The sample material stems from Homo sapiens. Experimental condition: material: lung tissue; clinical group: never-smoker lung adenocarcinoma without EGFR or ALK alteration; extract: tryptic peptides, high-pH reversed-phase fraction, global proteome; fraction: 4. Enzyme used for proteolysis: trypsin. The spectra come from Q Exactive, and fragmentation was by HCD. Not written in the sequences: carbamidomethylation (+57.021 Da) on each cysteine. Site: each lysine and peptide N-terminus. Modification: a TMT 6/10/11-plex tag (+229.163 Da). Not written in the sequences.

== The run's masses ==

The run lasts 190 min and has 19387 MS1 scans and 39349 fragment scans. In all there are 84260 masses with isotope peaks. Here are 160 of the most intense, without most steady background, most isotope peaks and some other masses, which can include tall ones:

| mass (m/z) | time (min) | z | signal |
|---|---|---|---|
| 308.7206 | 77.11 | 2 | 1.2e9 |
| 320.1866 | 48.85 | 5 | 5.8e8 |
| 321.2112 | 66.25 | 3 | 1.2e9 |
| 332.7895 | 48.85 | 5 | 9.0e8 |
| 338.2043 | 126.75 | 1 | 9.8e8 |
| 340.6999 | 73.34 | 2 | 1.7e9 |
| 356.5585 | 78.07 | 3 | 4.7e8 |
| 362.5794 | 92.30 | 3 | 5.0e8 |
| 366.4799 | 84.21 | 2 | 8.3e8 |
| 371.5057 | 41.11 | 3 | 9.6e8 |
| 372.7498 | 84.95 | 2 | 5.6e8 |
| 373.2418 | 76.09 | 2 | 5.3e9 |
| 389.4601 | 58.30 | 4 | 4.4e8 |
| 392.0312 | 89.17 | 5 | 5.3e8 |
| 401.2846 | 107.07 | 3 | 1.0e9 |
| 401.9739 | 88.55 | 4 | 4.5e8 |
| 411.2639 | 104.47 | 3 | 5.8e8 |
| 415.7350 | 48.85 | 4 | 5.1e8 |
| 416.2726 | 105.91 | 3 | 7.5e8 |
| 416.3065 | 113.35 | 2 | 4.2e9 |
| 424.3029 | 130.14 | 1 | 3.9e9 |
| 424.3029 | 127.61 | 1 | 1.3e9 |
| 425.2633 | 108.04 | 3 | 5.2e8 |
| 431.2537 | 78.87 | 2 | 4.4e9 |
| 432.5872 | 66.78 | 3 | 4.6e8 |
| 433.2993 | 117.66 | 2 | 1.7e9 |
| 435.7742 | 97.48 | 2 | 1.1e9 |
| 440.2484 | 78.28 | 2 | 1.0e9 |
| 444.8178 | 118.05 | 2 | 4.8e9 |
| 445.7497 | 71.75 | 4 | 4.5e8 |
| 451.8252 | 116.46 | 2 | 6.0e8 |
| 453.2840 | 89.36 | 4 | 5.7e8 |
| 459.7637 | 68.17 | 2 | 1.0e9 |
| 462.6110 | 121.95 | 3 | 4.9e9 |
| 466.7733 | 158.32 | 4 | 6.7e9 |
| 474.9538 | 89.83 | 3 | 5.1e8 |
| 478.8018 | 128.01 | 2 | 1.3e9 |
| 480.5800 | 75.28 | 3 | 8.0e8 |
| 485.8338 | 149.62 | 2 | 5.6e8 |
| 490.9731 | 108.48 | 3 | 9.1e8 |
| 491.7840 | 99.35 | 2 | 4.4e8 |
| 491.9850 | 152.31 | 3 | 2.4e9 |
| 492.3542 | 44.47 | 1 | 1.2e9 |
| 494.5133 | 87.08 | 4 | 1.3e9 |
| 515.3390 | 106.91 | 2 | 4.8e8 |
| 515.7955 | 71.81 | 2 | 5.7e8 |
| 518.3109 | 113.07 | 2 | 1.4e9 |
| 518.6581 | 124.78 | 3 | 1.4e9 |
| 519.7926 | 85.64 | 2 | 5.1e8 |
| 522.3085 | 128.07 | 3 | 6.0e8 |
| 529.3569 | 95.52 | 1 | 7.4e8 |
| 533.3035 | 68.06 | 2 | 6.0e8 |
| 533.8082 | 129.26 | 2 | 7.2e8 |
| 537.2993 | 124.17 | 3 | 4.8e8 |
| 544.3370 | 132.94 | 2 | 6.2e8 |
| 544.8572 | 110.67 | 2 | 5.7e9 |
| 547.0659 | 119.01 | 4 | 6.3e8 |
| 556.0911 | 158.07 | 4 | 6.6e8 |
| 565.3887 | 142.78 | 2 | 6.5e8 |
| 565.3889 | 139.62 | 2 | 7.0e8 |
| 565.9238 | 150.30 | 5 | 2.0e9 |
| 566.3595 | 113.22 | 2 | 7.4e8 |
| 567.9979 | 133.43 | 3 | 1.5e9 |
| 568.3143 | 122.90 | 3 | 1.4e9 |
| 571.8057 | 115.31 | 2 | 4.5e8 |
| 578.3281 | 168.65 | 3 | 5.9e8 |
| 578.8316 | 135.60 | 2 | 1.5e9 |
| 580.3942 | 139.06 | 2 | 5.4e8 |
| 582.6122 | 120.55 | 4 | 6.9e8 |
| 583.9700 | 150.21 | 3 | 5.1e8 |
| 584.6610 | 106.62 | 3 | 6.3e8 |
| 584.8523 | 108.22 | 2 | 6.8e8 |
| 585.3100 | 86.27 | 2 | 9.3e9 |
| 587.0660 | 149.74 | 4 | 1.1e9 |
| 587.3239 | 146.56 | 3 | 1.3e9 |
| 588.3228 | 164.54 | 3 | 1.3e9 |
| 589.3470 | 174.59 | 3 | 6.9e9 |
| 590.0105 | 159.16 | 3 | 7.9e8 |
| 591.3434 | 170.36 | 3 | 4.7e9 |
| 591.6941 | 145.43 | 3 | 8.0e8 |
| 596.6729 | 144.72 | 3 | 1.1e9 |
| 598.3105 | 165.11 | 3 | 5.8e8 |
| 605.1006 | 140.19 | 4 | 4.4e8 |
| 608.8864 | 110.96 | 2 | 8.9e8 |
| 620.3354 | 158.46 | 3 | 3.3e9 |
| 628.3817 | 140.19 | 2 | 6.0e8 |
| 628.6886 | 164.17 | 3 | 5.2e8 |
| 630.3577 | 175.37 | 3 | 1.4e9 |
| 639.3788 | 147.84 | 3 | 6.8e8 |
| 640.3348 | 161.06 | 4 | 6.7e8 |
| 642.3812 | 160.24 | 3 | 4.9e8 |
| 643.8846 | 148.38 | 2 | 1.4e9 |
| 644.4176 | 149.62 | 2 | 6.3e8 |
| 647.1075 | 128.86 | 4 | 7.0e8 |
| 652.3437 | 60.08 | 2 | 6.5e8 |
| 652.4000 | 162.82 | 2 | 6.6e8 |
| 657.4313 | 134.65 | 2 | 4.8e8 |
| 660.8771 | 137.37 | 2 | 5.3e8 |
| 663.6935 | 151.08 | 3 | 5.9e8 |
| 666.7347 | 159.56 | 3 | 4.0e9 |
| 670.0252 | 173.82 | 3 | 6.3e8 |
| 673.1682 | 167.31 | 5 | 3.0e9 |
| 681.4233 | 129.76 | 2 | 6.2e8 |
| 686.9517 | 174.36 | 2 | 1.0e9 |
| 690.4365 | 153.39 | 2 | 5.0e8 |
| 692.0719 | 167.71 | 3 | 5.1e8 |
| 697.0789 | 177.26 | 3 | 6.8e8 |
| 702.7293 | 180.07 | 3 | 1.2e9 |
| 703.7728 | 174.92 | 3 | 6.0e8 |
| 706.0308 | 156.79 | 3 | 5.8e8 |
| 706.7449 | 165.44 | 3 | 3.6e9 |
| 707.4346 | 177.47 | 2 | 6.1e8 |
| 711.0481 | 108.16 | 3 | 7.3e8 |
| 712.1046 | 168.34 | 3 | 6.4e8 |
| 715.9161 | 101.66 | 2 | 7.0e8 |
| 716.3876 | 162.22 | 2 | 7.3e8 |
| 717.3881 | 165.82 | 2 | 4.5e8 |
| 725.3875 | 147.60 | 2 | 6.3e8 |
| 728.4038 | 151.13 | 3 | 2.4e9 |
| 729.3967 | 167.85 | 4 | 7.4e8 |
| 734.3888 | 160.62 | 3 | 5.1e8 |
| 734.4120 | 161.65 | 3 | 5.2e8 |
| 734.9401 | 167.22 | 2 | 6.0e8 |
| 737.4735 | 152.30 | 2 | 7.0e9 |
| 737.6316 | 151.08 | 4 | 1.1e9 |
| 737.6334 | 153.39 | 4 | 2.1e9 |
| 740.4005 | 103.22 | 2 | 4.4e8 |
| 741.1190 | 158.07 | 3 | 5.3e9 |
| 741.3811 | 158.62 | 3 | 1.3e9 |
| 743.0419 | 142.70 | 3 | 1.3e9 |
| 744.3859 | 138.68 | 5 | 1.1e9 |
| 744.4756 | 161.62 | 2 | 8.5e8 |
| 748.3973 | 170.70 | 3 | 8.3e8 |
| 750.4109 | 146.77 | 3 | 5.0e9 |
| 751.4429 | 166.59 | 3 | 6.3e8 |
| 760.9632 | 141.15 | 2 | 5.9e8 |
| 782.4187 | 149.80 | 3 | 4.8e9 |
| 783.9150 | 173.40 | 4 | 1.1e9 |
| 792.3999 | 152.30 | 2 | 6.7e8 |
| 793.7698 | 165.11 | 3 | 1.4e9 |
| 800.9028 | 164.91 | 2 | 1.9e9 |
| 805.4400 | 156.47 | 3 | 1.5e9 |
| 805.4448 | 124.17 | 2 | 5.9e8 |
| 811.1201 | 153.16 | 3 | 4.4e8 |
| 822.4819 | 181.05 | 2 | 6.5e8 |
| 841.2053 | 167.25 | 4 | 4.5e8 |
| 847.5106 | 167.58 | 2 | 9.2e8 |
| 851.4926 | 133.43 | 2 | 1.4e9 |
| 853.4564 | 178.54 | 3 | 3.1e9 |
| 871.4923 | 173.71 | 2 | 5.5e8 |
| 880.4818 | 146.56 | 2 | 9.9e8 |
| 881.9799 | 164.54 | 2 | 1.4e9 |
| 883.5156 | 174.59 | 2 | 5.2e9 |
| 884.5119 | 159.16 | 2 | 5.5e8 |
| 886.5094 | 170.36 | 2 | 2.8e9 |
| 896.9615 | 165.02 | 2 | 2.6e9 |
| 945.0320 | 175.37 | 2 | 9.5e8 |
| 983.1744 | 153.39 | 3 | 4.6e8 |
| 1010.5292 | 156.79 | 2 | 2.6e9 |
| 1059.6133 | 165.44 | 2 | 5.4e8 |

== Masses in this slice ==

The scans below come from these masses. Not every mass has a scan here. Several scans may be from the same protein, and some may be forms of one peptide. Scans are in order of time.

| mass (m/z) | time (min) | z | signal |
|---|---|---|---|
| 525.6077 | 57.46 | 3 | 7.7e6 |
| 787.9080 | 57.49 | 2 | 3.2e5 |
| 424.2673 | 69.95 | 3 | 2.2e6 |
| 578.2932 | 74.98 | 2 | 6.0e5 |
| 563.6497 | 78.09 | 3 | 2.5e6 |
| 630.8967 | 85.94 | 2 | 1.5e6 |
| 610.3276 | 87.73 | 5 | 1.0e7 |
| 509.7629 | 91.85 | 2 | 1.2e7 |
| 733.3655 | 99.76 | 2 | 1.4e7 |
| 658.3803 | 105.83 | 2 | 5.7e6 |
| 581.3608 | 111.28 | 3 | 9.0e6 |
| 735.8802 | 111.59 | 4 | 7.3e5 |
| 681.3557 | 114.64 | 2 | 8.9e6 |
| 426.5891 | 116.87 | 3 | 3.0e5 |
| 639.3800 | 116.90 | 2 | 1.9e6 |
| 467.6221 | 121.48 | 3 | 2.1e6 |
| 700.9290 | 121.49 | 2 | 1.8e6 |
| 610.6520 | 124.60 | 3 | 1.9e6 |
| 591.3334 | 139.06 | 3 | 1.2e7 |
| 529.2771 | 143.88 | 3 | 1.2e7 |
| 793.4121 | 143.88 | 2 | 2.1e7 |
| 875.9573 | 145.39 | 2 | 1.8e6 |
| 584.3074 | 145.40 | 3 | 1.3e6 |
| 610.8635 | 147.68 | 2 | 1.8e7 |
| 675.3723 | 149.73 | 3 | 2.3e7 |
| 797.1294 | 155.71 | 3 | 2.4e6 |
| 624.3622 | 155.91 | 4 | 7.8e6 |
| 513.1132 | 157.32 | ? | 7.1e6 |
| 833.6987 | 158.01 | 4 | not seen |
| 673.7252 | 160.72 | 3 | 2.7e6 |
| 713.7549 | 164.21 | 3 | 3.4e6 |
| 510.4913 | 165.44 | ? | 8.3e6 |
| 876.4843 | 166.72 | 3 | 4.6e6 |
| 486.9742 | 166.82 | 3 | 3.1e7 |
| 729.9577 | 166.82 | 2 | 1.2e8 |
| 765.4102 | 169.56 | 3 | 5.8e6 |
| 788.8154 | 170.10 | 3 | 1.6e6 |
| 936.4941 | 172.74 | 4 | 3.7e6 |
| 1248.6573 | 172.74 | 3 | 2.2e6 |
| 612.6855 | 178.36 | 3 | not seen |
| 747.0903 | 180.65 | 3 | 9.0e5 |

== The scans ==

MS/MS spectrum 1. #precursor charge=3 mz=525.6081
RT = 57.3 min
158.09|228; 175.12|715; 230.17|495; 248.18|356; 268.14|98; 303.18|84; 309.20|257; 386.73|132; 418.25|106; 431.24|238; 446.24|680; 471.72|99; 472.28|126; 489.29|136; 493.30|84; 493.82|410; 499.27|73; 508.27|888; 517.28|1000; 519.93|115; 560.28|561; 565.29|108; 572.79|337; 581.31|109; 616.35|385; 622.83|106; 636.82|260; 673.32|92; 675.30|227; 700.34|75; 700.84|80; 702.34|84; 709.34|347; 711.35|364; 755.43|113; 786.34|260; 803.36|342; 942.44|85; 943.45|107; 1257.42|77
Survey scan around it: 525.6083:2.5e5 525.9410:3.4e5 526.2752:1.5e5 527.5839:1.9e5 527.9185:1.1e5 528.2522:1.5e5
Plausible peptides: {"SEAVRQDEQQR": "99%"}
Matched peaks:
- y1-NH3, 158.09
- y1, 175.12
- cleaved tag, 230.17
- y2, 303.18
- b5 2+, 386.73
- a2, 418.25
- y3, 431.24
- b2, 446.24
- y7-NH3 2+, 471.72
- a3, 489.29
- b3-H2O, 499.27
- b7 2+, 508.27
- b3, 517.28
- precursor-NH3 3+, 519.93
- y4, 560.28
- y9 2+, 565.29
- b8 2+, 572.79
- b4, 616.35
- b9 2+, 636.82
- y5, 675.30
- b5-NH3, 755.43
- y6-NH3, 786.34
- y6, 803.36
- y7-NH3, 942.44

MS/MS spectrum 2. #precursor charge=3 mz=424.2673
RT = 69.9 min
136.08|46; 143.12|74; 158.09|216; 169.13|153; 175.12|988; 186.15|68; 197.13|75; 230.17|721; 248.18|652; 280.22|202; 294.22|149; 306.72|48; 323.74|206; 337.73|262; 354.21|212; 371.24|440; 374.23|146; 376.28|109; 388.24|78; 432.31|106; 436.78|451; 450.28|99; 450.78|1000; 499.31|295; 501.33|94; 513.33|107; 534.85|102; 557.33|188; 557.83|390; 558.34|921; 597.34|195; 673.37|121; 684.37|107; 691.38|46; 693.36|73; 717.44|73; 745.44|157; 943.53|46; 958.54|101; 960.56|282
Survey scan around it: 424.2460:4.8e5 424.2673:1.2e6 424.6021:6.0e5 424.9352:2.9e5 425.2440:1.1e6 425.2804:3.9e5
Plausible peptides: {"KSPEPVR": "99%"}
Matched peaks:
- y1-NH3, 158.09
- y1, 175.12
- cleaved tag, 230.17
- b1 2+, 294.22
- b2 2+, 337.73
- y3-NH3, 354.21
- y3, 371.24
- b4 2+, 450.78
- b5 2+, 499.31
- y5, 597.34
- y6, 684.37

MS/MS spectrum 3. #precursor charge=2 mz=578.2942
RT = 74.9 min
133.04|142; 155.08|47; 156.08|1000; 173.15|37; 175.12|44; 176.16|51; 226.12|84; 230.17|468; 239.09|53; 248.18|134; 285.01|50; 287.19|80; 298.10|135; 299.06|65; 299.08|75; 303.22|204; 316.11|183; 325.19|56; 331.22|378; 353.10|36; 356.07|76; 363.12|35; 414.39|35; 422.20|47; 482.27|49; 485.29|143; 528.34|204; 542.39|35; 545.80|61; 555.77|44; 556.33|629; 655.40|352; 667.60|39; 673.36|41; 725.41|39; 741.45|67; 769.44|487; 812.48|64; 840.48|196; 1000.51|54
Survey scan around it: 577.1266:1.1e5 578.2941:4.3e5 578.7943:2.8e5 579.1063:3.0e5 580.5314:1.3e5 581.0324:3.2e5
Plausible peptides: {"TPGAVNACH": "99%"}
Matched peaks:
- immonium C(cam), 133.04
- internal-PG, 155.08
- y1, 156.08
- internal-PGA, 226.12
- cleaved tag, 230.17
- y2-H2O, 298.10
- a1, 303.22
- y2, 316.11
- internal-PGAV, 325.19
- b1, 331.22
- b3, 485.29
- a4, 528.34
- b4, 556.33
- b5, 655.40
- a6, 741.45
- b6, 769.44
- a7, 812.48
- b7, 840.48
- b8, 1000.51

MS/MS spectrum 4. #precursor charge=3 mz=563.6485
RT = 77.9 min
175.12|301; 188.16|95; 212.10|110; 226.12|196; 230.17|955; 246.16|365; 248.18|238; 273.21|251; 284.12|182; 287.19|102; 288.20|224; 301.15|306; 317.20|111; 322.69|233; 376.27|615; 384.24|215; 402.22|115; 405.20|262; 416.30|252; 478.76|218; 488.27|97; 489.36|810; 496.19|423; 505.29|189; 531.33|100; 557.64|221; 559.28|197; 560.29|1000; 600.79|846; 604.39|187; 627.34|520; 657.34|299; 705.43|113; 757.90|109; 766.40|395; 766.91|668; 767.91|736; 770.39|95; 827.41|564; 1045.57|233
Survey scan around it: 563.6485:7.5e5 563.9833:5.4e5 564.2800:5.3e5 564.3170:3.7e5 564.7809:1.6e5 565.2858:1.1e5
Plausible peptides: {"SNGRPNETDIK": "99%"}
Matched peaks:
- cleaved tag, 230.17
- b1, 317.20
- b4 2+, 322.69
- y1, 376.27
- b3, 488.27
- y2, 489.36
- precursor-H2O 3+, 557.64
- b9 2+, 600.79
- y3, 604.39
- b4-NH3, 627.34
- b10 2+, 657.34
- y4, 705.43
- y7, 1045.57

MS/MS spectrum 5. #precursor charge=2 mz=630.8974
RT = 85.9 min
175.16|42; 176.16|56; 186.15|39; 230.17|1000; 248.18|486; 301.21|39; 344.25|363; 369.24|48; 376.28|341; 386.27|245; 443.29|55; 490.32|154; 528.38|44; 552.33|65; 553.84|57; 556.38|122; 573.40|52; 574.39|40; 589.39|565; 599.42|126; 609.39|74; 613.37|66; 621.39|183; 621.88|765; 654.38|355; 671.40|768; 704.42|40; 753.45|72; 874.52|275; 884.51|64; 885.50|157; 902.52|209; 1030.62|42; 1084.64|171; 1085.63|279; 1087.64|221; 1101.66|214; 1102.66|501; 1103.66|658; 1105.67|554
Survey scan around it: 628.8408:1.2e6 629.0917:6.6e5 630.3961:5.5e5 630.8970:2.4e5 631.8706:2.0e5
Plausible peptides: {"RGLDVNK as its M+1 isotope": "99%"}
Matched peaks:
- cleaved tag, 230.17
- y1, 376.28
- b1, 386.27
- b2, 443.29
- y2, 490.32
- a3, 528.38
- b3, 556.38
- y3, 589.39
- precursor-H2O 2+, 621.39
- precursor-NH3 2+, 621.88
- b4-NH3, 654.38
- b4, 671.40
- y4, 704.42
- b5-NH3, 753.45
- y6, 874.52
- b6, 884.51

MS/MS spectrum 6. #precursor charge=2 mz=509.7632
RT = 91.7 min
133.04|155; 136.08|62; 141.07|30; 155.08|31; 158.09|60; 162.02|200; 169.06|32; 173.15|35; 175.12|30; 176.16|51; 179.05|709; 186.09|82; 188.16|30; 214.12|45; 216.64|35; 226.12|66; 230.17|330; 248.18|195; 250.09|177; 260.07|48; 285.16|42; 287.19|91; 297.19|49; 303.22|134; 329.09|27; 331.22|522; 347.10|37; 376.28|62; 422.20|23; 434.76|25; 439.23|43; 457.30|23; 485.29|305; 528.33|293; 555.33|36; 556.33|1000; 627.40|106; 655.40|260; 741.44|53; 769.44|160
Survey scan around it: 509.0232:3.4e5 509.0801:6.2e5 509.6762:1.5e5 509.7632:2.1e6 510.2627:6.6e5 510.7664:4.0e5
Compared with scan 3, the neutral mass is about 137.06 Da lighter. Recurring here: that scan's b1, b3, b4, b5 and b6. Shifted by that mass: that scan's y2 to 179.05 (y1 here).
Plausible peptides: {"TPGAVNAC": "99%"}
Matched peaks:
- immonium C(cam), 133.04
- internal-PG, 155.08
- internal-NA-CO, 158.09
- y1, 179.05
- internal-NA, 186.09
- internal-VN, 214.12
- internal-PGA, 226.12
- cleaved tag, 230.17
- y2, 250.09
- internal-AVN, 285.16
- a1, 303.22
- b1, 331.22
- y3-NH3, 347.10
- internal-PGAVN, 439.23
- a3, 457.30
- b3, 485.29
- a4, 528.33
- b4, 556.33
- a5, 627.40
- b5, 655.40
- a6, 741.44
- b6, 769.44

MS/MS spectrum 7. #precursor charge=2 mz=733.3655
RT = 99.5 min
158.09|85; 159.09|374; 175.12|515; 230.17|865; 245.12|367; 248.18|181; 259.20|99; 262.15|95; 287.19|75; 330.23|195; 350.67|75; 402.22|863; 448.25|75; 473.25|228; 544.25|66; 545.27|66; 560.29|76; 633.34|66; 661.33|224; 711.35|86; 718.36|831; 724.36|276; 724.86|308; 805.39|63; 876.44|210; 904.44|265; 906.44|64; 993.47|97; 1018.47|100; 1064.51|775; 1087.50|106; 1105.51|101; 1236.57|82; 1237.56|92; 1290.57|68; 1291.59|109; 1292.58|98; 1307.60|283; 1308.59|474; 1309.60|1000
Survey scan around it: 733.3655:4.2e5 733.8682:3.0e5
Plausible peptides: {"GDASTGWNSVSR": "99%"}
Matched peaks:
- y1-NH3, 158.09
- immonium W, 159.09
- y1, 175.12
- cleaved tag, 230.17
- y2-NH3, 245.12
- a1, 259.20
- y2, 262.15
- b1, 287.19
- b2, 402.22
- y4, 448.25
- b3, 473.25
- y5-NH3, 545.27
- b4, 560.29
- a5, 633.34
- b5, 661.33
- b6, 718.36
- precursor-H2O 2+, 724.36
- precursor-H2O 2+ iso1, 724.86
- y7, 805.39
- a7, 876.44
- b7, 904.44
- y8, 906.44
- y9, 993.47
- b8, 1018.47
- y10, 1064.51
- b9-H2O, 1087.50
- b9, 1105.51

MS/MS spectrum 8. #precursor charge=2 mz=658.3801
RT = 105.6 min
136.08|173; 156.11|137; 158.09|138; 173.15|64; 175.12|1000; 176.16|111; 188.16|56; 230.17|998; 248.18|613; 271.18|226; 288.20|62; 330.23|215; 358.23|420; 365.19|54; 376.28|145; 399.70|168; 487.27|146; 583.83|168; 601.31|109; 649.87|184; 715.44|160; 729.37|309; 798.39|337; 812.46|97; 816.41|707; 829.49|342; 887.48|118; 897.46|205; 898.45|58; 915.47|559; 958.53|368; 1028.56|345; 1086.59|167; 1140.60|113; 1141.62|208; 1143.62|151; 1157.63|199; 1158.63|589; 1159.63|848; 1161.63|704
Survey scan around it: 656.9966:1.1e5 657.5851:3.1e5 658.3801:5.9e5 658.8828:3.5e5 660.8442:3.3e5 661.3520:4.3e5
Plausible peptides: {"QENGASVILR": "99%"}
Matched peaks:
- y1-NH3, 158.09
- y1, 175.12
- cleaved tag, 230.17
- y2-NH3, 271.18
- y2, 288.20
- a1, 330.23
- b1, 358.23
- b2, 487.27
- b3, 601.31
- precursor-NH3 2+, 649.87
- y7, 715.44
- b5, 729.37
- b6-H2O, 798.39
- y8-NH3, 812.46
- b6, 816.41
- y8, 829.49
- a7, 887.48
- b7-H2O, 897.46
- b7-NH3, 898.45
- b7, 915.47
- y9, 958.53
- b8, 1028.56

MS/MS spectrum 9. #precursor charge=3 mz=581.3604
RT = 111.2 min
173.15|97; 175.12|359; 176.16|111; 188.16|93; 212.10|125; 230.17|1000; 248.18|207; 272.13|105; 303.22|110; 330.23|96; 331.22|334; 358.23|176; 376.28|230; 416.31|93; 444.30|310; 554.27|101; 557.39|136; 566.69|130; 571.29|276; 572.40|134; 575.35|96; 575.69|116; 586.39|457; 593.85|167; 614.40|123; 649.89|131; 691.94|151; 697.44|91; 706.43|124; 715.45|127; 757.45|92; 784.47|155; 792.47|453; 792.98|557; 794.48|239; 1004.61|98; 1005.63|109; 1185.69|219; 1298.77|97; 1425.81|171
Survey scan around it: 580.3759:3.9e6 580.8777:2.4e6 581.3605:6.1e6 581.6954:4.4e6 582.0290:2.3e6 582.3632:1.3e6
Plausible peptides: {"TILGTVKPNANR": "99%"}
Matched peaks:
- y1, 175.12
- internal-PN, 212.10
- cleaved tag, 230.17
- y2-NH3, 272.13
- a1, 303.22
- b1, 331.22
- a2, 416.31
- b2, 444.30
- y5-NH3, 554.27
- b3, 557.39
- y5, 571.29
- precursor-H2O 3+, 575.35
- precursor-NH3 3+, 575.69
- b7 2+, 586.39
- b4, 614.40
- y10 2+, 649.89
- b9 2+, 691.94
- b5-H2O, 697.44
- y11 2+, 706.43
- b5, 715.45
- b11 2+, 784.47
- y9, 1185.69
- y10, 1298.77

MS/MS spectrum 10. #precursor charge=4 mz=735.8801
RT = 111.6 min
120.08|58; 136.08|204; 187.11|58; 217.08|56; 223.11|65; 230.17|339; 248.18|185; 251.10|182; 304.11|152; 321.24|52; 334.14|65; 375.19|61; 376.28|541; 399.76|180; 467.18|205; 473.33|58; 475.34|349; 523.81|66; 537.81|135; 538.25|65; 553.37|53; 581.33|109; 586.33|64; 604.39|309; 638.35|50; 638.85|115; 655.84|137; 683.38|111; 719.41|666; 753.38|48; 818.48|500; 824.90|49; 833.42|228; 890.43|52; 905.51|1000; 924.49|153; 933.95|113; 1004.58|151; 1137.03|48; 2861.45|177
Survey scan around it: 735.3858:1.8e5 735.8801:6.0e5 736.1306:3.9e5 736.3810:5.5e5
Plausible peptides: {"RALVEFESNPEETREPGSPPSVQR": "90%"}
Matched peaks:
- immonium F, 120.08
- cleaved tag, 230.17
- b5 2+, 399.76
- b7 2+, 537.81
- b3-NH3, 553.37
- b8 2+, 581.33
- y5, 586.33
- b9 2+, 638.35
- y12 2+, 655.84
- y6, 683.38
- b18 3+, 753.38
- y15-NH3 2+, 824.90
- y15 2+, 833.42
- y16 2+, 890.43
- y9, 924.49
- y17 2+, 933.95

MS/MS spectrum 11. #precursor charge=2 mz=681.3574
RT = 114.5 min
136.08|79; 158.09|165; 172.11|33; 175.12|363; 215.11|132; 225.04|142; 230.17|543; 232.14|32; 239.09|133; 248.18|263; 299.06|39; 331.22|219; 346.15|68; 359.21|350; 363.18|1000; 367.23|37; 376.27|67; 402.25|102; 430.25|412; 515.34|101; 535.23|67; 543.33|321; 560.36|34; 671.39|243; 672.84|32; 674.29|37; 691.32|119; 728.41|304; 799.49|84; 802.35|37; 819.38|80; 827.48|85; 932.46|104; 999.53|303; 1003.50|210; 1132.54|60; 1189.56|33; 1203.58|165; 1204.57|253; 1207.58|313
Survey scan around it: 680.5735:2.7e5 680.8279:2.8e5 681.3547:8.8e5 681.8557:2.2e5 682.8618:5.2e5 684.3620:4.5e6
Plausible peptides: {"EALQGVGDMGR": "99%"}
Matched peaks:
- y1-NH3, 158.09
- y1, 175.12
- y2-NH3, 215.11
- cleaved tag, 230.17
- y2, 232.14
- a1, 331.22
- y3-NH3, 346.15
- b1, 359.21
- y3, 363.18
- a2, 402.25
- b2, 430.25
- a3, 515.34
- y5, 535.23
- b3, 543.33
- b4, 671.39
- precursor-NH3 2+, 672.84
- y7-NH3, 674.29
- y7, 691.32
- b5, 728.41
- a6, 799.49
- y8-NH3, 802.35
- y8, 819.38
- b6, 827.48
- y9, 932.46
- b8, 999.53
- y10, 1003.50

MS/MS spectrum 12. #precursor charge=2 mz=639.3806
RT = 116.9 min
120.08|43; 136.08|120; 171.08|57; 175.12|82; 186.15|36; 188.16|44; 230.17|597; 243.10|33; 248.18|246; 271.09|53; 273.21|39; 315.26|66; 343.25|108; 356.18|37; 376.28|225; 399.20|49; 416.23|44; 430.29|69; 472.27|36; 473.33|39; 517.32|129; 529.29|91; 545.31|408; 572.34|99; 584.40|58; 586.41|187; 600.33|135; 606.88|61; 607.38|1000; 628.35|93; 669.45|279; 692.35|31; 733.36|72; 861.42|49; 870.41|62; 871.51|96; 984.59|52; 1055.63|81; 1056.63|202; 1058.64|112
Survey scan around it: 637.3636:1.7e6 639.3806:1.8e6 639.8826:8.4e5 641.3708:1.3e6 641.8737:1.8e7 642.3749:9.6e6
Plausible peptides: {"LSDM[Oxidation]PLK": "95%"}
Matched peaks:
- cleaved tag, 230.17
- a1, 315.26
- b1, 343.25
- y1, 376.28
- y5-NH3 2+, 416.23
- b2, 430.29
- a3, 517.32
- b3, 545.31
- y3, 586.41
- precursor-CH4SO 2+, 607.38
- b4-CH4SO, 628.35
- y4-CH4SO, 669.45
- b4, 692.35
- y6-CH4SO, 871.51

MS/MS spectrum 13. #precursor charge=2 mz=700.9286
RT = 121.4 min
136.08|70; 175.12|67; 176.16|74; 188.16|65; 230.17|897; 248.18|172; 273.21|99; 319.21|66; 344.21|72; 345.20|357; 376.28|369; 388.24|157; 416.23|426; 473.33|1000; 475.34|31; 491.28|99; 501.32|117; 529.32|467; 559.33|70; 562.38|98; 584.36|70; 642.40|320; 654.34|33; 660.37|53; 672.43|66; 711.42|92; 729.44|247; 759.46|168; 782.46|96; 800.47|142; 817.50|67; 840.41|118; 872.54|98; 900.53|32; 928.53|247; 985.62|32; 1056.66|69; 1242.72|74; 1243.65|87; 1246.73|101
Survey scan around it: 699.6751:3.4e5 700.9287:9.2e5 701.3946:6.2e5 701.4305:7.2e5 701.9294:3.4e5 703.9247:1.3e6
Plausible peptides: {"DALLSAQPK": "99%"}
Matched peaks:
- cleaved tag, 230.17
- b1, 345.20
- y1, 376.28
- a2, 388.24
- b2, 416.23
- y2, 473.33
- a3, 501.32
- b3, 529.32
- y3-NH3, 584.36
- b4, 642.40
- y4, 672.43
- b5-H2O, 711.42
- b5, 729.44
- y5, 759.46
- b6-H2O, 782.46
- b6, 800.47
- y6, 872.54
- a7, 900.53
- b7, 928.53
- y7, 985.62
- y8, 1056.66

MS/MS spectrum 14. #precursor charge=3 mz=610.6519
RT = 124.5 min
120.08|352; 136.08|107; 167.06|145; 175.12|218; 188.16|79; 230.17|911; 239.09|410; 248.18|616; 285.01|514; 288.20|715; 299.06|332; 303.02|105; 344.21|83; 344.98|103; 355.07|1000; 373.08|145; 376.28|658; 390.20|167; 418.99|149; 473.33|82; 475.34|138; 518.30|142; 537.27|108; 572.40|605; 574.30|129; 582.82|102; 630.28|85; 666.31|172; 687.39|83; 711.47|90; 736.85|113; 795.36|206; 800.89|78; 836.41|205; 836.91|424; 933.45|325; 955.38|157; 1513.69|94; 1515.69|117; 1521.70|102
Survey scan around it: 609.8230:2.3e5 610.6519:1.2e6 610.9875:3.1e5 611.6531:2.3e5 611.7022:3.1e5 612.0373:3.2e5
Plausible peptides: {"CFEECFRPVK": "99%"}
Matched peaks:
- immonium F, 120.08
- cleaved tag, 230.17
- y1, 376.28
- b1, 390.20
- y2, 475.34
- y6 2+, 518.30
- b2, 537.27
- y3, 572.40
- y7 2+, 582.82
- b3, 666.31
- y4-NH3, 711.47
- b4, 795.36
- b5, 955.38

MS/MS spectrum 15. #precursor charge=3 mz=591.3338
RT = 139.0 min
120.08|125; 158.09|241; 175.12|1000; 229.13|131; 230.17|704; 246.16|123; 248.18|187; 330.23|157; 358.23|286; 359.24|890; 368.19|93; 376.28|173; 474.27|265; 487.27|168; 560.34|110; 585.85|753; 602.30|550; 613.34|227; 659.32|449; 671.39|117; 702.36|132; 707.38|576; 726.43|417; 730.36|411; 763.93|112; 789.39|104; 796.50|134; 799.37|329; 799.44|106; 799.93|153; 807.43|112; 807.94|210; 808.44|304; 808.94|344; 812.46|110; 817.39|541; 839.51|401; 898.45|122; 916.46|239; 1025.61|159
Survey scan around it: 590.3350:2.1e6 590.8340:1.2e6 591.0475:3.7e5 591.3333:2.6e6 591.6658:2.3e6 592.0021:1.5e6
Relative to scan 8, the neutral mass is about 456.23 Da heavier. The peaks in common include scan 8's b1, b2 and y1.
Plausible peptides: {"QEN[Deamidated]GASVILRDIAR": "99%"}
Matched peaks:
- y1-NH3, 158.09
- y1, 175.12
- y2-NH3, 229.13
- cleaved tag, 230.17
- y2, 246.16
- a1, 330.23
- b1, 358.23
- y3, 359.24
- y4, 474.27
- b2, 487.27
- y11 2+, 585.85
- b3, 602.30
- y5-NH3, 613.34
- b4, 659.32
- a5, 702.36
- b11 2+, 707.38
- y6-NH3, 726.43
- b5, 730.36
- b12 2+, 763.93
- a6, 789.39
- b6-H2O, 799.37
- b13 2+, 799.44
- b13 2+ iso1, 799.93
- b6, 817.39
- y7-NH3, 839.51
- b7-H2O, 898.45
- b7, 916.46
- y9-NH3, 1025.61

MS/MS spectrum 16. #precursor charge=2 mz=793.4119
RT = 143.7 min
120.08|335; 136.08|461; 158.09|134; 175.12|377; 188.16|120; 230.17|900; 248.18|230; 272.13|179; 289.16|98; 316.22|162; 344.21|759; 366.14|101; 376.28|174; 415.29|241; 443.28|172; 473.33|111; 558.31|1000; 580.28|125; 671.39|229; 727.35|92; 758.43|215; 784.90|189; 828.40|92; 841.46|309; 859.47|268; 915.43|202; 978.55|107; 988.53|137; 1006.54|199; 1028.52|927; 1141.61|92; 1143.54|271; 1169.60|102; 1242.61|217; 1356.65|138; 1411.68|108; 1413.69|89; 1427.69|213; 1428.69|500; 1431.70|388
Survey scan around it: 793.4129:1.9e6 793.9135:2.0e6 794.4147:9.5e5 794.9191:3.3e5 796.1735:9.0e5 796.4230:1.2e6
Plausible peptides: {"NVDLSTFYQNR": "99%"}
Matched peaks:
- immonium F, 120.08
- immonium Y, 136.08
- y1-NH3, 158.09
- y1, 175.12
- cleaved tag, 230.17
- y2-NH3, 272.13
- y2, 289.16
- a1, 316.22
- b1, 344.21
- a2, 415.29
- b2, 443.28
- b3, 558.31
- y4, 580.28
- b4, 671.39
- y5, 727.35
- b5, 758.43
- precursor-NH3 2+, 784.90
- y6, 828.40
- b6-H2O, 841.46
- b6, 859.47
- y7, 915.43
- a7, 978.55
- b7-H2O, 988.53
- b7, 1006.54
- y8, 1028.52
- a8, 1141.61
- y9, 1143.54
- b8, 1169.60
- y10, 1242.61

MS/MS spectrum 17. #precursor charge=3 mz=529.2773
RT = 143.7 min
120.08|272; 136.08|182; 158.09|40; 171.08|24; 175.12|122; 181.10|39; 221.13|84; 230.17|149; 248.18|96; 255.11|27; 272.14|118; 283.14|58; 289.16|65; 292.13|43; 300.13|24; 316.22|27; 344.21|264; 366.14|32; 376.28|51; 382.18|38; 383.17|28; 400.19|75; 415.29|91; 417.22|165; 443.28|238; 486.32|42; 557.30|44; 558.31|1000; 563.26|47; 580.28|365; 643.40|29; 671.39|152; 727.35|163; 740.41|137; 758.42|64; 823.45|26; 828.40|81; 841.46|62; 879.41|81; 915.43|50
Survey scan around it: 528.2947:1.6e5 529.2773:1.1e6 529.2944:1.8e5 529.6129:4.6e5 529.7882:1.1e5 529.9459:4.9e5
The same neutral mass as scan 16, at another charge and at about the same time. Shared peaks include that scan's b4, b5, y1, y2, y4, y5, y6 and y7.
Plausible peptides: {"NVDLSTFYQNR": "99%"}
Matched peaks:
- immonium F, 120.08
- immonium Y, 136.08
- y1-NH3, 158.09
- y1, 175.12
- cleaved tag, 230.17
- y2-NH3, 272.14
- y2, 289.16
- internal-YQ, 292.13
- a1, 316.22
- b1, 344.21
- y3-NH3, 400.19
- a2, 415.29
- y3, 417.22
- b2, 443.28
- b3, 558.31
- y4-NH3, 563.26
- y4, 580.28
- a4, 643.40
- b4, 671.39
- y5, 727.35
- b5-H2O, 740.41
- b5, 758.42
- y6, 828.40
- b6-H2O, 841.46
- y7, 915.43

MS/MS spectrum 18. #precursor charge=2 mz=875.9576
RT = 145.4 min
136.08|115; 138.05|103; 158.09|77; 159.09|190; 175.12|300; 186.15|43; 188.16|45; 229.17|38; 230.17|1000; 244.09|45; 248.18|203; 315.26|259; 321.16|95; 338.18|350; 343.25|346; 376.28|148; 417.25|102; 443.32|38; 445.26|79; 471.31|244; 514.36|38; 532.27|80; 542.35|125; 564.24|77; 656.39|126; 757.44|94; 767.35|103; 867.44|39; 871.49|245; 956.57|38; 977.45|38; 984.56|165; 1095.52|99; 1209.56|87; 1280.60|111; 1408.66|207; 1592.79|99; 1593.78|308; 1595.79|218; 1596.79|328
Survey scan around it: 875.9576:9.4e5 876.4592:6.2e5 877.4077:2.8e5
Plausible peptides: {"LQANTNLWNEYR": "99%"}
Matched peaks:
- immonium Y, 136.08
- y1-NH3, 158.09
- immonium W, 159.09
- y1, 175.12
- cleaved tag, 230.17
- internal-NE, 244.09
- a1, 315.26
- y2-NH3, 321.16
- y2, 338.18
- b1, 343.25
- a2, 443.32
- b2, 471.31
- a3, 514.36
- b3, 542.35
- y4-NH3, 564.24
- b4, 656.39
- b5, 757.44
- y5, 767.35
- precursor-NH3 2+, 867.44
- b6, 871.49
- a7, 956.57
- y7-NH3, 977.45
- b7, 984.56
- y8, 1095.52
- y9, 1209.56
- y10, 1280.60
- y11, 1408.66

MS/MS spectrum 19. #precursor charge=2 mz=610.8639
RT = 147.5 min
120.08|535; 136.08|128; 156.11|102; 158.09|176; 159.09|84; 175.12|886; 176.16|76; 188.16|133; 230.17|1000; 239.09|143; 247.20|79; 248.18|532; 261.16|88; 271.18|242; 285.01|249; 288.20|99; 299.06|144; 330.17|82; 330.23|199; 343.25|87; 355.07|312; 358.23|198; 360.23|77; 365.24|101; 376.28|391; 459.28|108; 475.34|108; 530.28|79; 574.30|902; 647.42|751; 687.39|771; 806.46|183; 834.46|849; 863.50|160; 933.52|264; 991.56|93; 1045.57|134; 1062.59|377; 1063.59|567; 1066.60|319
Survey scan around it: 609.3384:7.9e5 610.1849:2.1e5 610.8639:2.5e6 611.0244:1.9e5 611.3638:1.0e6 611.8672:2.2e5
Plausible peptides: {"QTDLFVLR": "99%"}
Matched peaks:
- immonium F, 120.08
- y1-NH3, 158.09
- y1, 175.12
- cleaved tag, 230.17
- internal-LF, 261.16
- y2-NH3, 271.18
- y2, 288.20
- internal-TDL, 330.17
- a1, 330.23
- b1, 358.23
- internal-LFV, 360.23
- b2, 459.28
- b3, 574.30
- y5, 647.42
- b4, 687.39
- a5, 806.46
- b5, 834.46
- y7, 863.50
- b6, 933.52

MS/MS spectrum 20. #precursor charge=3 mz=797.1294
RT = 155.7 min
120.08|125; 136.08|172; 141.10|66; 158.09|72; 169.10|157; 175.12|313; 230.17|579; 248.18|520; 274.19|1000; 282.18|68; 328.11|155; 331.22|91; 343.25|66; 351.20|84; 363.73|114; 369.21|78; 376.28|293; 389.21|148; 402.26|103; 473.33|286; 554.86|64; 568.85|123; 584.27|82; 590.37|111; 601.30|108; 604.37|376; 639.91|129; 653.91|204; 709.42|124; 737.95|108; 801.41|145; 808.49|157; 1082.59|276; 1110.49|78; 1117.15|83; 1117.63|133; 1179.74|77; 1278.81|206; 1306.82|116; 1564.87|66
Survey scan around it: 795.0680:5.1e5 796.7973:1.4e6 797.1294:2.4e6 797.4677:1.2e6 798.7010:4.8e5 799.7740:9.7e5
Plausible peptides: {"TAPARVPTLAVPAISLPDDVR as its M+1 isotope": "99%"}
Matched peaks:
- internal-AP-CO, 141.10
- y1-NH3, 158.09
- internal-AP, 169.10
- y1, 175.12
- cleaved tag, 230.17
- y2, 274.19
- internal-PAI, 282.18
- internal-PDD, 328.11
- b1, 331.22
- b5 2+, 363.73
- internal-PAIS, 369.21
- y3, 389.21
- b2, 402.26
- b9 2+, 568.85
- y5-NH3, 584.27
- y5, 601.30
- b10 2+, 604.37
- b11 2+, 653.91
- b5-NH3, 709.42
- b13 2+, 737.95
- y7, 801.41
- b6-NH3, 808.49
- y10, 1082.59
- a11, 1278.81
- b11, 1306.82

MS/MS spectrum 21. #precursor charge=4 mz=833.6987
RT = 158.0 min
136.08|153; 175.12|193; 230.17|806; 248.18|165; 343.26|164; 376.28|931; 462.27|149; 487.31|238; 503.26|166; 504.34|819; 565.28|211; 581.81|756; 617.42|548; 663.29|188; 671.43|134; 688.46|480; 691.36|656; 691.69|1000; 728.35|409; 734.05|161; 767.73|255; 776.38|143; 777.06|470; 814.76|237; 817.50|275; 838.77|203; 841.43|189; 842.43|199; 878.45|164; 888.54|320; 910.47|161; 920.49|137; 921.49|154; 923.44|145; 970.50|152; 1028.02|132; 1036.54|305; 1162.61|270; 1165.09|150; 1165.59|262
Plausible peptides: {"LAYGAGREDVRPEEIADQELAEALQK as its M+2 isotope": "90%"}
Matched peaks:
- immonium Y, 136.08
- cleaved tag, 230.17
- b1, 343.26
- y1, 376.28
- y2-NH3, 487.31
- y2, 504.34
- b9 2+, 581.81
- y3, 617.42
- y4-NH3, 671.43
- y4, 688.46
- b17 3+, 691.36
- b17 3+ iso1, 691.69
- b18 3+, 734.05
- b19 3+, 777.06
- b20 3+, 814.76
- y5, 817.50
- b14-NH3 2+, 878.45
- y6, 888.54
- b17-NH3 2+, 1028.02
- b17 2+, 1036.54
- b9, 1162.61
- b19 2+, 1165.09
- b19 2+ iso1, 1165.59

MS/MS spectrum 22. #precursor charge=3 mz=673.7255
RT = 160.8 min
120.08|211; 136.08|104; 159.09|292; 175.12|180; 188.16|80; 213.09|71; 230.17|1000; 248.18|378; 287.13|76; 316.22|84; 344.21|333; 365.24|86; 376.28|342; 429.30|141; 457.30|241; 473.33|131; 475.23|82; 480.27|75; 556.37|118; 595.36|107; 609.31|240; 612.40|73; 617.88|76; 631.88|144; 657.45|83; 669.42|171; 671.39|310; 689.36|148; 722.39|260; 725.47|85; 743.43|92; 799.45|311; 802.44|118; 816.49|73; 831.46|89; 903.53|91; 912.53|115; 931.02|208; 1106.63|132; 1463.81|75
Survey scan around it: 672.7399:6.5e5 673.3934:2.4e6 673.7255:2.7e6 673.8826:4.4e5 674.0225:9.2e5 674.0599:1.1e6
Plausible peptides: {"NIVDQIWSFGPRK as its M+1 isotope": "99%"}
Matched peaks:
- immonium F, 120.08
- immonium W, 159.09
- cleaved tag, 230.17
- a1, 316.22
- b1, 344.21
- y1, 376.28
- a2, 429.30
- b2, 457.30
- b3, 556.37
- y3-NH3, 612.40
- y4-NH3, 669.42
- b4, 671.39
- b5, 799.45
- y5-NH3, 816.49
- y6-NH3, 903.53
- b6, 912.53
- y7, 1106.63

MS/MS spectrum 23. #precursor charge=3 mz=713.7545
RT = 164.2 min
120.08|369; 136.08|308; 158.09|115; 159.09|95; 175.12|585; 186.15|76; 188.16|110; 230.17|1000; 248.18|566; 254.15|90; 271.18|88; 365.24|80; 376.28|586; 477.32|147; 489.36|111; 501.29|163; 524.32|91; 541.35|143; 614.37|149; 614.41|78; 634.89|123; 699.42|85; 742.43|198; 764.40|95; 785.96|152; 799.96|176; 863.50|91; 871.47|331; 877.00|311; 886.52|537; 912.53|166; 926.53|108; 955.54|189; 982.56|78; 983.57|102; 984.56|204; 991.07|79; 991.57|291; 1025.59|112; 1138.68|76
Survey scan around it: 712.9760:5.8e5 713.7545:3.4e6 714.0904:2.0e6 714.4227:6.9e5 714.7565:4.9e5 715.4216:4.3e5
Plausible peptides: {"PSSLQELLRPTFPGVIR": "99%"}
Matched peaks:
- immonium F, 120.08
- y1-NH3, 158.09
- y1, 175.12
- cleaved tag, 230.17
- internal-PGV, 254.15
- y5 2+, 271.18
- b3, 501.29
- y5-NH3, 524.32
- y5, 541.35
- b4, 614.37
- y11 2+, 634.89
- y12 2+, 699.42
- b5, 742.43
- b12 2+, 799.96
- y15 2+, 863.50
- b6, 871.47
- b14 2+, 877.00
- y8, 886.52
- b15 2+, 926.53
- b7, 984.56
- y9-NH3, 1025.59
- y10-NH3, 1138.68

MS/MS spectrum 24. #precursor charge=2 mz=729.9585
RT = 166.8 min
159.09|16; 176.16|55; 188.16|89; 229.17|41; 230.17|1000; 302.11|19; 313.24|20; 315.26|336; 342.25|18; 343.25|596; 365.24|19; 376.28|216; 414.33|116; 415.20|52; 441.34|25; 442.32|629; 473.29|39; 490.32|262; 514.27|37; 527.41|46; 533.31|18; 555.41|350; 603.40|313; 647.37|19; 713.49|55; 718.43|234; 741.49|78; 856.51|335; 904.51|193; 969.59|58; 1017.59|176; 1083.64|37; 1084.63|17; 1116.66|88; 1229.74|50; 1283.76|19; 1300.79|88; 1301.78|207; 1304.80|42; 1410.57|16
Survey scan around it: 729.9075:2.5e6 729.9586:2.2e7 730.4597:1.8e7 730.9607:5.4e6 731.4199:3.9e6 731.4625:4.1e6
Plausible peptides: {"LVLWDINK": "99%"}
Matched peaks:
- immonium W, 159.09
- cleaved tag, 230.17
- internal-WD, 302.11
- a1, 315.26
- b1, 343.25
- y1, 376.28
- a2, 414.33
- internal-LWD, 415.20
- b2, 442.32
- y2-NH3, 473.29
- y2, 490.32
- internal-VLWD, 514.27
- a3, 527.41
- b3, 555.41
- y3, 603.40
- a4, 713.49
- y4, 718.43
- b4, 741.49
- b5, 856.51
- y5, 904.51
- b6, 969.59
- y6, 1017.59
- b7, 1083.64
- y7, 1116.66

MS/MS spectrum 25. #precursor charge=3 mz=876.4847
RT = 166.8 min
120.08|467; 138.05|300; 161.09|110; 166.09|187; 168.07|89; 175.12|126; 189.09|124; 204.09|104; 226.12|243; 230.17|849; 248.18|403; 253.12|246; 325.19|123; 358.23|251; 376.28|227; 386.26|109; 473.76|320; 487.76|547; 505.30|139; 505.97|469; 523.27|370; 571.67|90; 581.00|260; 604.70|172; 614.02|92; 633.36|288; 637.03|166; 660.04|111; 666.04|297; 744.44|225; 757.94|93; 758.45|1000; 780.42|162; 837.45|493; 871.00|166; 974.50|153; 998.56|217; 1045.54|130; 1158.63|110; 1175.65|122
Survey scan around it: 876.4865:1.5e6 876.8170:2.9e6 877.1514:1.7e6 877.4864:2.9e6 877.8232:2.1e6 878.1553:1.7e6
Plausible peptides: {"QFQFGHALKPQVSSIFTSF": "99%"}
Matched peaks:
- immonium F, 120.08
- internal-TS-CO, 161.09
- y1, 166.09
- internal-TS, 189.09
- internal-PQ, 226.12
- cleaved tag, 230.17
- y2, 253.12
- internal-PQV, 325.19
- b1, 358.23
- b6 2+, 487.76
- b2, 505.30
- b7 2+, 523.27
- b3, 633.36
- b9 2+, 758.45
- b4, 780.42
- b5, 837.45
- b11 2+, 871.00
- b6, 974.50
- b14-H2O 2+, 998.56
- b7, 1045.54
- b8, 1158.63

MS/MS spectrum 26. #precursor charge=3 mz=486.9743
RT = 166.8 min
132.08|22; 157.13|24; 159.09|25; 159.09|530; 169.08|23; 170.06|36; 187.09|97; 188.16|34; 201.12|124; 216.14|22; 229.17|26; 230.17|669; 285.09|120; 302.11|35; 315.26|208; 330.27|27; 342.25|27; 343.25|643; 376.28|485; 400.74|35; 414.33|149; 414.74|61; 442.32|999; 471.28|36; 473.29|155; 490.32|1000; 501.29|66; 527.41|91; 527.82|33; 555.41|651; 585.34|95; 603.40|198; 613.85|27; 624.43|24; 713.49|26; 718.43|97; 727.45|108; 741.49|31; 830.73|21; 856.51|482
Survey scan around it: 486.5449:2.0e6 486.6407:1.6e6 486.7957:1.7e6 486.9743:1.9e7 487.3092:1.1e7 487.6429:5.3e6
The same neutral mass as scan 24, in a different charge state and at about the same time. The peaks in common include that scan's b2, b3, b4, b5, y1, y2, y3 and y4.
Plausible peptides: {"LVLWDINK": "99%"}
Matched peaks:
- immonium W, 159.09
- cleaved tag, 230.17
- internal-WD, 302.11
- a1, 315.26
- b1, 343.25
- y1, 376.28
- a2, 414.33
- b2, 442.32
- y2-NH3, 473.29
- y2, 490.32
- a3, 527.41
- b3, 555.41
- y3, 603.40
- a4, 713.49
- y4, 718.43
- b4, 741.49
- b5, 856.51

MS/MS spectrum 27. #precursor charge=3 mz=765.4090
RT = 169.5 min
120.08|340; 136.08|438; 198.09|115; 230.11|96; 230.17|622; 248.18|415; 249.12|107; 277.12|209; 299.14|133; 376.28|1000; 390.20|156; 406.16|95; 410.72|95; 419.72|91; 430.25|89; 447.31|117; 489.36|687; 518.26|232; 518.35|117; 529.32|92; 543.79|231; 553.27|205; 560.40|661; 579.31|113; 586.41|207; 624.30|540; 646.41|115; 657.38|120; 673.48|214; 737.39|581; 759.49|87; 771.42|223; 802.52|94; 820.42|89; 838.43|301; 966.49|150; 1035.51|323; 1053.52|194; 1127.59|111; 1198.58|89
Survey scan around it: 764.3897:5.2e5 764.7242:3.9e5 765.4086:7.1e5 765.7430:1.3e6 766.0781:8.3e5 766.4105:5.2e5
Plausible peptides: {"CYALTQSYFEEIALK": "99%"}
Matched peaks:
- immonium F, 120.08
- immonium Y, 136.08
- internal-TQ, 230.11
- cleaved tag, 230.17
- internal-FE-CO, 249.12
- internal-FE, 277.12
- y1, 376.28
- b1, 390.20
- internal-FEE, 406.16
- y2, 489.36
- b2, 553.27
- y3, 560.40
- b3, 624.30
- y4, 673.48
- b4, 737.39
- y5, 802.52
- b5-H2O, 820.42
- b5, 838.43
- b6, 966.49
- b7-H2O, 1035.51
- b7, 1053.52
- b8-H2O, 1198.58
Probable second peptide in the scan: AEVQNLGGELVVSGVDSAM[Oxidation]SLIQAAK [z=4] - b2 430.25, y2 447.31, y3 518.35, b3 529.32, y4 646.41, b4 657.38, y5 759.49, b5 771.42, b9 1127.59

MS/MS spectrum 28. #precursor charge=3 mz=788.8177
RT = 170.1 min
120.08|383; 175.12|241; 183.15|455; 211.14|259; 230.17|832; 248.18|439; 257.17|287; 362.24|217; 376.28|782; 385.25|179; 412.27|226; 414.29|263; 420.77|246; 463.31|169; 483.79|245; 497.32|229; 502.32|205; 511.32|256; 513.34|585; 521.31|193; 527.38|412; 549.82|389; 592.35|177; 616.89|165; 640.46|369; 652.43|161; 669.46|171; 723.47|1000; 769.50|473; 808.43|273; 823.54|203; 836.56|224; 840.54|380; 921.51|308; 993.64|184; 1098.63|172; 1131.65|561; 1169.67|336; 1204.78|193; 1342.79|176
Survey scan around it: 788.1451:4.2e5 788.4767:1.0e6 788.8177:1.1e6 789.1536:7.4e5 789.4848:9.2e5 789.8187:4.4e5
Plausible peptides: {"AIIIEASGGGAFLVLPLHK": "99%"}
Matched peaks:
- immonium F, 120.08
- internal-LP-CO, 183.15
- internal-LP, 211.14
- cleaved tag, 230.17
- y2 2+, 257.17
- y4 2+, 362.24
- y1, 376.28
- b2, 414.29
- y2, 513.34
- b3, 527.38
- b4, 640.46
- y4, 723.47
- b5, 769.50
- y5, 836.56
- b6, 840.54
- b10, 1098.63
- b11, 1169.67

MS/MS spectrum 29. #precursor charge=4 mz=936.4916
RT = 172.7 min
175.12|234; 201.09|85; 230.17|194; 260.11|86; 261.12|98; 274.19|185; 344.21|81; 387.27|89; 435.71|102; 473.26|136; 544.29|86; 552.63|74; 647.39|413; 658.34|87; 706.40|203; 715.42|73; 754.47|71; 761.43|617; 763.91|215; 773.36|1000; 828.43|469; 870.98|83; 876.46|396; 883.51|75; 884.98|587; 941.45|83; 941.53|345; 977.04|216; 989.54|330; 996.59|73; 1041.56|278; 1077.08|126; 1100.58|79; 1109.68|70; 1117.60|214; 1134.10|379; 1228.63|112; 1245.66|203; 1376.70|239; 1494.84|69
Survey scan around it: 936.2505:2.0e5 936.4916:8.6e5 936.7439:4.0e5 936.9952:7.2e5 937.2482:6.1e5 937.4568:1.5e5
Plausible peptides: {"NEANDPALKDELLAEANVMQQLDNPYIVR as its M+1 isotope": "95%"}
Matched peaks:
- y1, 175.12
- internal-EA, 201.09
- cleaved tag, 230.17
- internal-MQ, 260.11
- internal-PY, 261.12
- y2, 274.19
- b1, 344.21
- y3, 387.27
- b2, 473.26
- b3, 544.29
- y5, 647.39
- b4, 658.34
- b9 2+, 706.40
- internal-LKDE, 715.42
- internal-PALKD, 754.47
- y6, 761.43
- b10 2+, 763.91
- b5, 773.36
- b11 2+, 828.43
- y7, 876.46
- internal-PALKDE, 883.51
- b12 2+, 884.98
- b7, 941.45
- b13 2+, 941.53
- b14 2+, 977.04
- y8, 989.54
- b15 2+, 1041.56
- b16 2+, 1077.08
- y9-NH3, 1100.58
- y9, 1117.60
- b17 2+, 1134.10
- y10-NH3, 1228.63
- y10, 1245.66
- y11, 1376.70

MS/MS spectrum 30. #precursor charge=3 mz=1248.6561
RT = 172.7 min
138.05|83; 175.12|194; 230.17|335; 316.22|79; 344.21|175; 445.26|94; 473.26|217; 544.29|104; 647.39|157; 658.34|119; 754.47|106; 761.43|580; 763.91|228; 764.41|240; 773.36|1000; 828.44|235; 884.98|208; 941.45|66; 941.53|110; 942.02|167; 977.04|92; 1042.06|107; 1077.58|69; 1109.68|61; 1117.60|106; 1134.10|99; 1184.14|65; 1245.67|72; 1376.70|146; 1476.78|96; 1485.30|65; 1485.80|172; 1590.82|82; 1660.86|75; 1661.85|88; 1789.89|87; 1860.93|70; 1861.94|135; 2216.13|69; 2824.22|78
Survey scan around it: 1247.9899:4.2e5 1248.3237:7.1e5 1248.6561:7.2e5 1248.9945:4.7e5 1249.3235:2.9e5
Plausible peptides: {"NEANDPALKDELLAEANVMQQLDNPYIVR as its M+2 isotope": "99%"}
Matched peaks:
- y1, 175.12
- cleaved tag, 230.17
- a1, 316.22
- b1, 344.21
- a2, 445.26
- b2, 473.26
- b3, 544.29
- y5, 647.39
- b4, 658.34
- internal-PALKD, 754.47
- y6, 761.43
- b10 2+, 763.91
- b10 2+ iso1, 764.41
- b5, 773.36
- b11 2+, 828.44
- b12 2+, 884.98
- b7, 941.45
- b14 2+, 977.04
- y9, 1117.60
- b17 2+, 1134.10
- y10, 1245.67
- y11, 1376.70
- y24-NH3 2+, 1476.78
- y24 2+, 1485.30
- y24 2+ iso1, 1485.80
- y26-H2O 2+, 1590.82
- y14, 1660.86
- y14 iso1, 1661.85
- y15, 1789.89
- y16, 1860.93
- y16 iso1, 1861.94
- y19, 2216.13

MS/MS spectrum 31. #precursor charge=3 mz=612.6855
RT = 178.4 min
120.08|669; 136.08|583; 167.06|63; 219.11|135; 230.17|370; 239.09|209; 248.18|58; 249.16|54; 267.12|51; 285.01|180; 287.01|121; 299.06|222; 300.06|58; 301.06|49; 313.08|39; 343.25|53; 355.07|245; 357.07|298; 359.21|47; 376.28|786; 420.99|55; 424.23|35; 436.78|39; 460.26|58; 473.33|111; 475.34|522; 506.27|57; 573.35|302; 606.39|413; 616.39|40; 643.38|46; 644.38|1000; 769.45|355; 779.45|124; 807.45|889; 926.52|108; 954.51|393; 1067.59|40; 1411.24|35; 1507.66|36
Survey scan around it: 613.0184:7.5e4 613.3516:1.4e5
Plausible peptides: {"ETLAYFIYMVK": "99%"}
Matched peaks:
- immonium F, 120.08
- immonium Y, 136.08
- cleaved tag, 230.17
- b1, 359.21
- y1, 376.28
- b2, 460.26
- y2, 475.34
- b3, 573.35
- y3, 606.39
- a4, 616.39
- b4, 644.38
- y4, 769.45
- a5, 779.45
- b5, 807.45
- a6, 926.52
- b6, 954.51
- b7, 1067.59

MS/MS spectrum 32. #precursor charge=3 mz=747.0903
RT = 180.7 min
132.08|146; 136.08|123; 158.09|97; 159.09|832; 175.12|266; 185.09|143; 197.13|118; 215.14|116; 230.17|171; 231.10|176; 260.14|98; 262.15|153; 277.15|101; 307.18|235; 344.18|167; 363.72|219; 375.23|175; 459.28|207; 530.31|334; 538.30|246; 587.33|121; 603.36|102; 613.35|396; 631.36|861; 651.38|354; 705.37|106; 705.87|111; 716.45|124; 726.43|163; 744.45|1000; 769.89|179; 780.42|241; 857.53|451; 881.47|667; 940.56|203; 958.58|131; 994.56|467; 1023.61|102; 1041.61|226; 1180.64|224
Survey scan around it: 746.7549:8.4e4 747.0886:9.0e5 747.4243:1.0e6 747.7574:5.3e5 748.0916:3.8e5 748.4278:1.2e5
Plausible peptides: {"TQATLLTTWLTELYLSR": "99%"}
Matched peaks:
- immonium Y, 136.08
- y1-NH3, 158.09
- immonium W, 159.09
- y1, 175.12
- internal-TL-H2O, 197.13
- internal-TL, 215.14
- cleaved tag, 230.17
- internal-TE, 231.10
- y2, 262.15
- internal-LY, 277.15
- internal-LTE, 344.18
- y3, 375.23
- b2, 459.28
- b3, 530.31
- y4, 538.30
- a4, 603.36
- b4-H2O, 613.35
- b4, 631.36
- y5, 651.38
- a5, 716.45
- b5-H2O, 726.43
- b5, 744.45
- y6, 780.42
- b6, 857.53
- y7, 881.47
- b7-H2O, 940.56
- b7, 958.58
- y8, 994.56
- b8-H2O, 1041.61
- y9, 1180.64

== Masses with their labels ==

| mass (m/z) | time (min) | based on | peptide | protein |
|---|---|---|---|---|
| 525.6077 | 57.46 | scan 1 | SEAVRQDEQQR | RRBP1 |
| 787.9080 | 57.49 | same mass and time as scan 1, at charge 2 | SEAVRQDEQQR | RRBP1 |
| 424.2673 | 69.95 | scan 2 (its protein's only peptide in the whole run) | KSPEPVR | CCN1 (rests on one peptide) |
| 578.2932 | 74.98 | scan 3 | TPGAVNACH | LYZ |
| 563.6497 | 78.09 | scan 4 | SNGRPNETDIK | DNMT1 |
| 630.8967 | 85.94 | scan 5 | RGLDVNK as its M+1 isotope | CORO1C |
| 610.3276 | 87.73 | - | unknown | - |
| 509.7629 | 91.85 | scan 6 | TPGAVNAC | LYZ |
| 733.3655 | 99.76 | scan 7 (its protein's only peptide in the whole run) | GDASTGWNSVSR | CTHRC1 (rests on one peptide) |
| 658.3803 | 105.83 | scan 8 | QENGASVILR | EEF1D |
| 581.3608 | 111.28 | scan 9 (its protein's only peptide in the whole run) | TILGTVKPNANR | LGALS3 (rests on one peptide) |
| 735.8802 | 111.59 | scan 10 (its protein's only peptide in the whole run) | RALVEFESNPEETREPGSPPSVQR | CCDC86 (rests on one peptide) |
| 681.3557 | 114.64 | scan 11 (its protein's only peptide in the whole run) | EALQGVGDMGR | SAA4 (rests on one peptide) |
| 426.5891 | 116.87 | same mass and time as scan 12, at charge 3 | LSDM[Oxidation]PLK | UGGT1 |
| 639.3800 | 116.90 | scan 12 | LSDM[Oxidation]PLK | UGGT1 |
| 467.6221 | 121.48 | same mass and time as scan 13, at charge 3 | DALLSAQPK | UGGT1 |
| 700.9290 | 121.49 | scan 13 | DALLSAQPK | UGGT1 |
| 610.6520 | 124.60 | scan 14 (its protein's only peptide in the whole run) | CFEECFRPVK | DOP1B (rests on one peptide) |
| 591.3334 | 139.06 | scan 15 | QEN[Deamidated]GASVILRDIAR | EEF1D |
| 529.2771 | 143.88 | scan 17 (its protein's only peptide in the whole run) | NVDLSTFYQNR | TOMM70 (rests on one peptide) |
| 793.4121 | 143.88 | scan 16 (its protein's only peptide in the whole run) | NVDLSTFYQNR | TOMM70 (rests on one peptide) |
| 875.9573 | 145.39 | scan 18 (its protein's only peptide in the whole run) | LQANTNLWNEYR | EPM2AIP1 (rests on one peptide) |
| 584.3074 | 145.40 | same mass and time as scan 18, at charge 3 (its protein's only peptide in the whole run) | LQANTNLWNEYR | EPM2AIP1 (rests on one peptide) |
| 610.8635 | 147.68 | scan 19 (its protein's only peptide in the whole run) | QTDLFVLR | ITFG1 (rests on one peptide) |
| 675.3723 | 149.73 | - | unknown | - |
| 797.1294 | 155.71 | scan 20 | TAPARVPTLAVPAISLPDDVR as its M+1 isotope | DNMT1 |
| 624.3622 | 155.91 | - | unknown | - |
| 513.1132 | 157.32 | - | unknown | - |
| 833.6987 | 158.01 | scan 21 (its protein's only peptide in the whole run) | LAYGAGREDVRPEEIADQELAEALQK as its M+2 isotope | DDI2 (rests on one peptide) |
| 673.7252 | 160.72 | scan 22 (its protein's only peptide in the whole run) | NIVDQIWSFGPRK as its M+1 isotope | EFL1 (rests on one peptide) |
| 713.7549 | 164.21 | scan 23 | PSSLQELLRPTFPGVIR | UGGT1 |
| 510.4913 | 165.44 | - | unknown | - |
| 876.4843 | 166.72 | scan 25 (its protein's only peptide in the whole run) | QFQFGHALKPQVSSIFTSF | AGPS (rests on one peptide) |
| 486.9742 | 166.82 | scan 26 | LVLWDINK | HSD17B11 (or a close relative) |
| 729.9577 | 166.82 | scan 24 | LVLWDINK | HSD17B11 (or a close relative) |
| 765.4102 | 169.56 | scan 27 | CYALTQSYFEEIALK | VPS18 |
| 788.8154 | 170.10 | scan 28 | AIIIEASGGGAFLVLPLHK | CORO1C |
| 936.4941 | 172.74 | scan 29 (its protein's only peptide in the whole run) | NEANDPALKDELLAEANVMQQLDNPYIVR as its M+1 isotope | SYK (rests on one peptide) |
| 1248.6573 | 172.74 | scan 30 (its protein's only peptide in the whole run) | NEANDPALKDELLAEANVMQQLDNPYIVR as its M+2 isotope | SYK (rests on one peptide) |
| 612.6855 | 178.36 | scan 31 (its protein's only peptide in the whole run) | ETLAYFIYMVK | SAP30L (rests on one peptide) |
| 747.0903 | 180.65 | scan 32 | TQATLLTTWLTELYLSR | VPS18 |

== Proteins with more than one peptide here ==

- Scans 3 and 6: 2 peptides of Lysozyme C (LYZ, P61626). These scans cover residues 88-96 of its 148 residues.
- Scans 4 and 20: 2 peptides of DNA (cytosine-5)-methyltransferase 1 (DNMT1, P26358). These scans cover residues 5-25 and 1005-1015 of its 1616 residues.
- Scans 5 and 28: 2 peptides of Coronin-1C (CORO1C, Q9ULV4). These scans cover residues 47-65 and 323-329 of its 474 residues.
- Scans 8 and 15: 2 peptides of Elongation factor 1-delta (EEF1D, P29692). These scans cover residues 39-52 of its 281 residues.
- Scans 12, 13 and 23: 3 peptides of UDP-glucose:glycoprotein glucosyltransferase 1 (UGGT1, Q9NYU2). These scans cover residues 474-490, 951-959 and 1028-1034 of its 1555 residues.
- Scans 27 and 32: 2 peptides of Vacuolar protein sorting-associated protein 18 homolog (VPS18, Q9P253). These scans cover residues 445-459 and 486-502 of its 973 residues.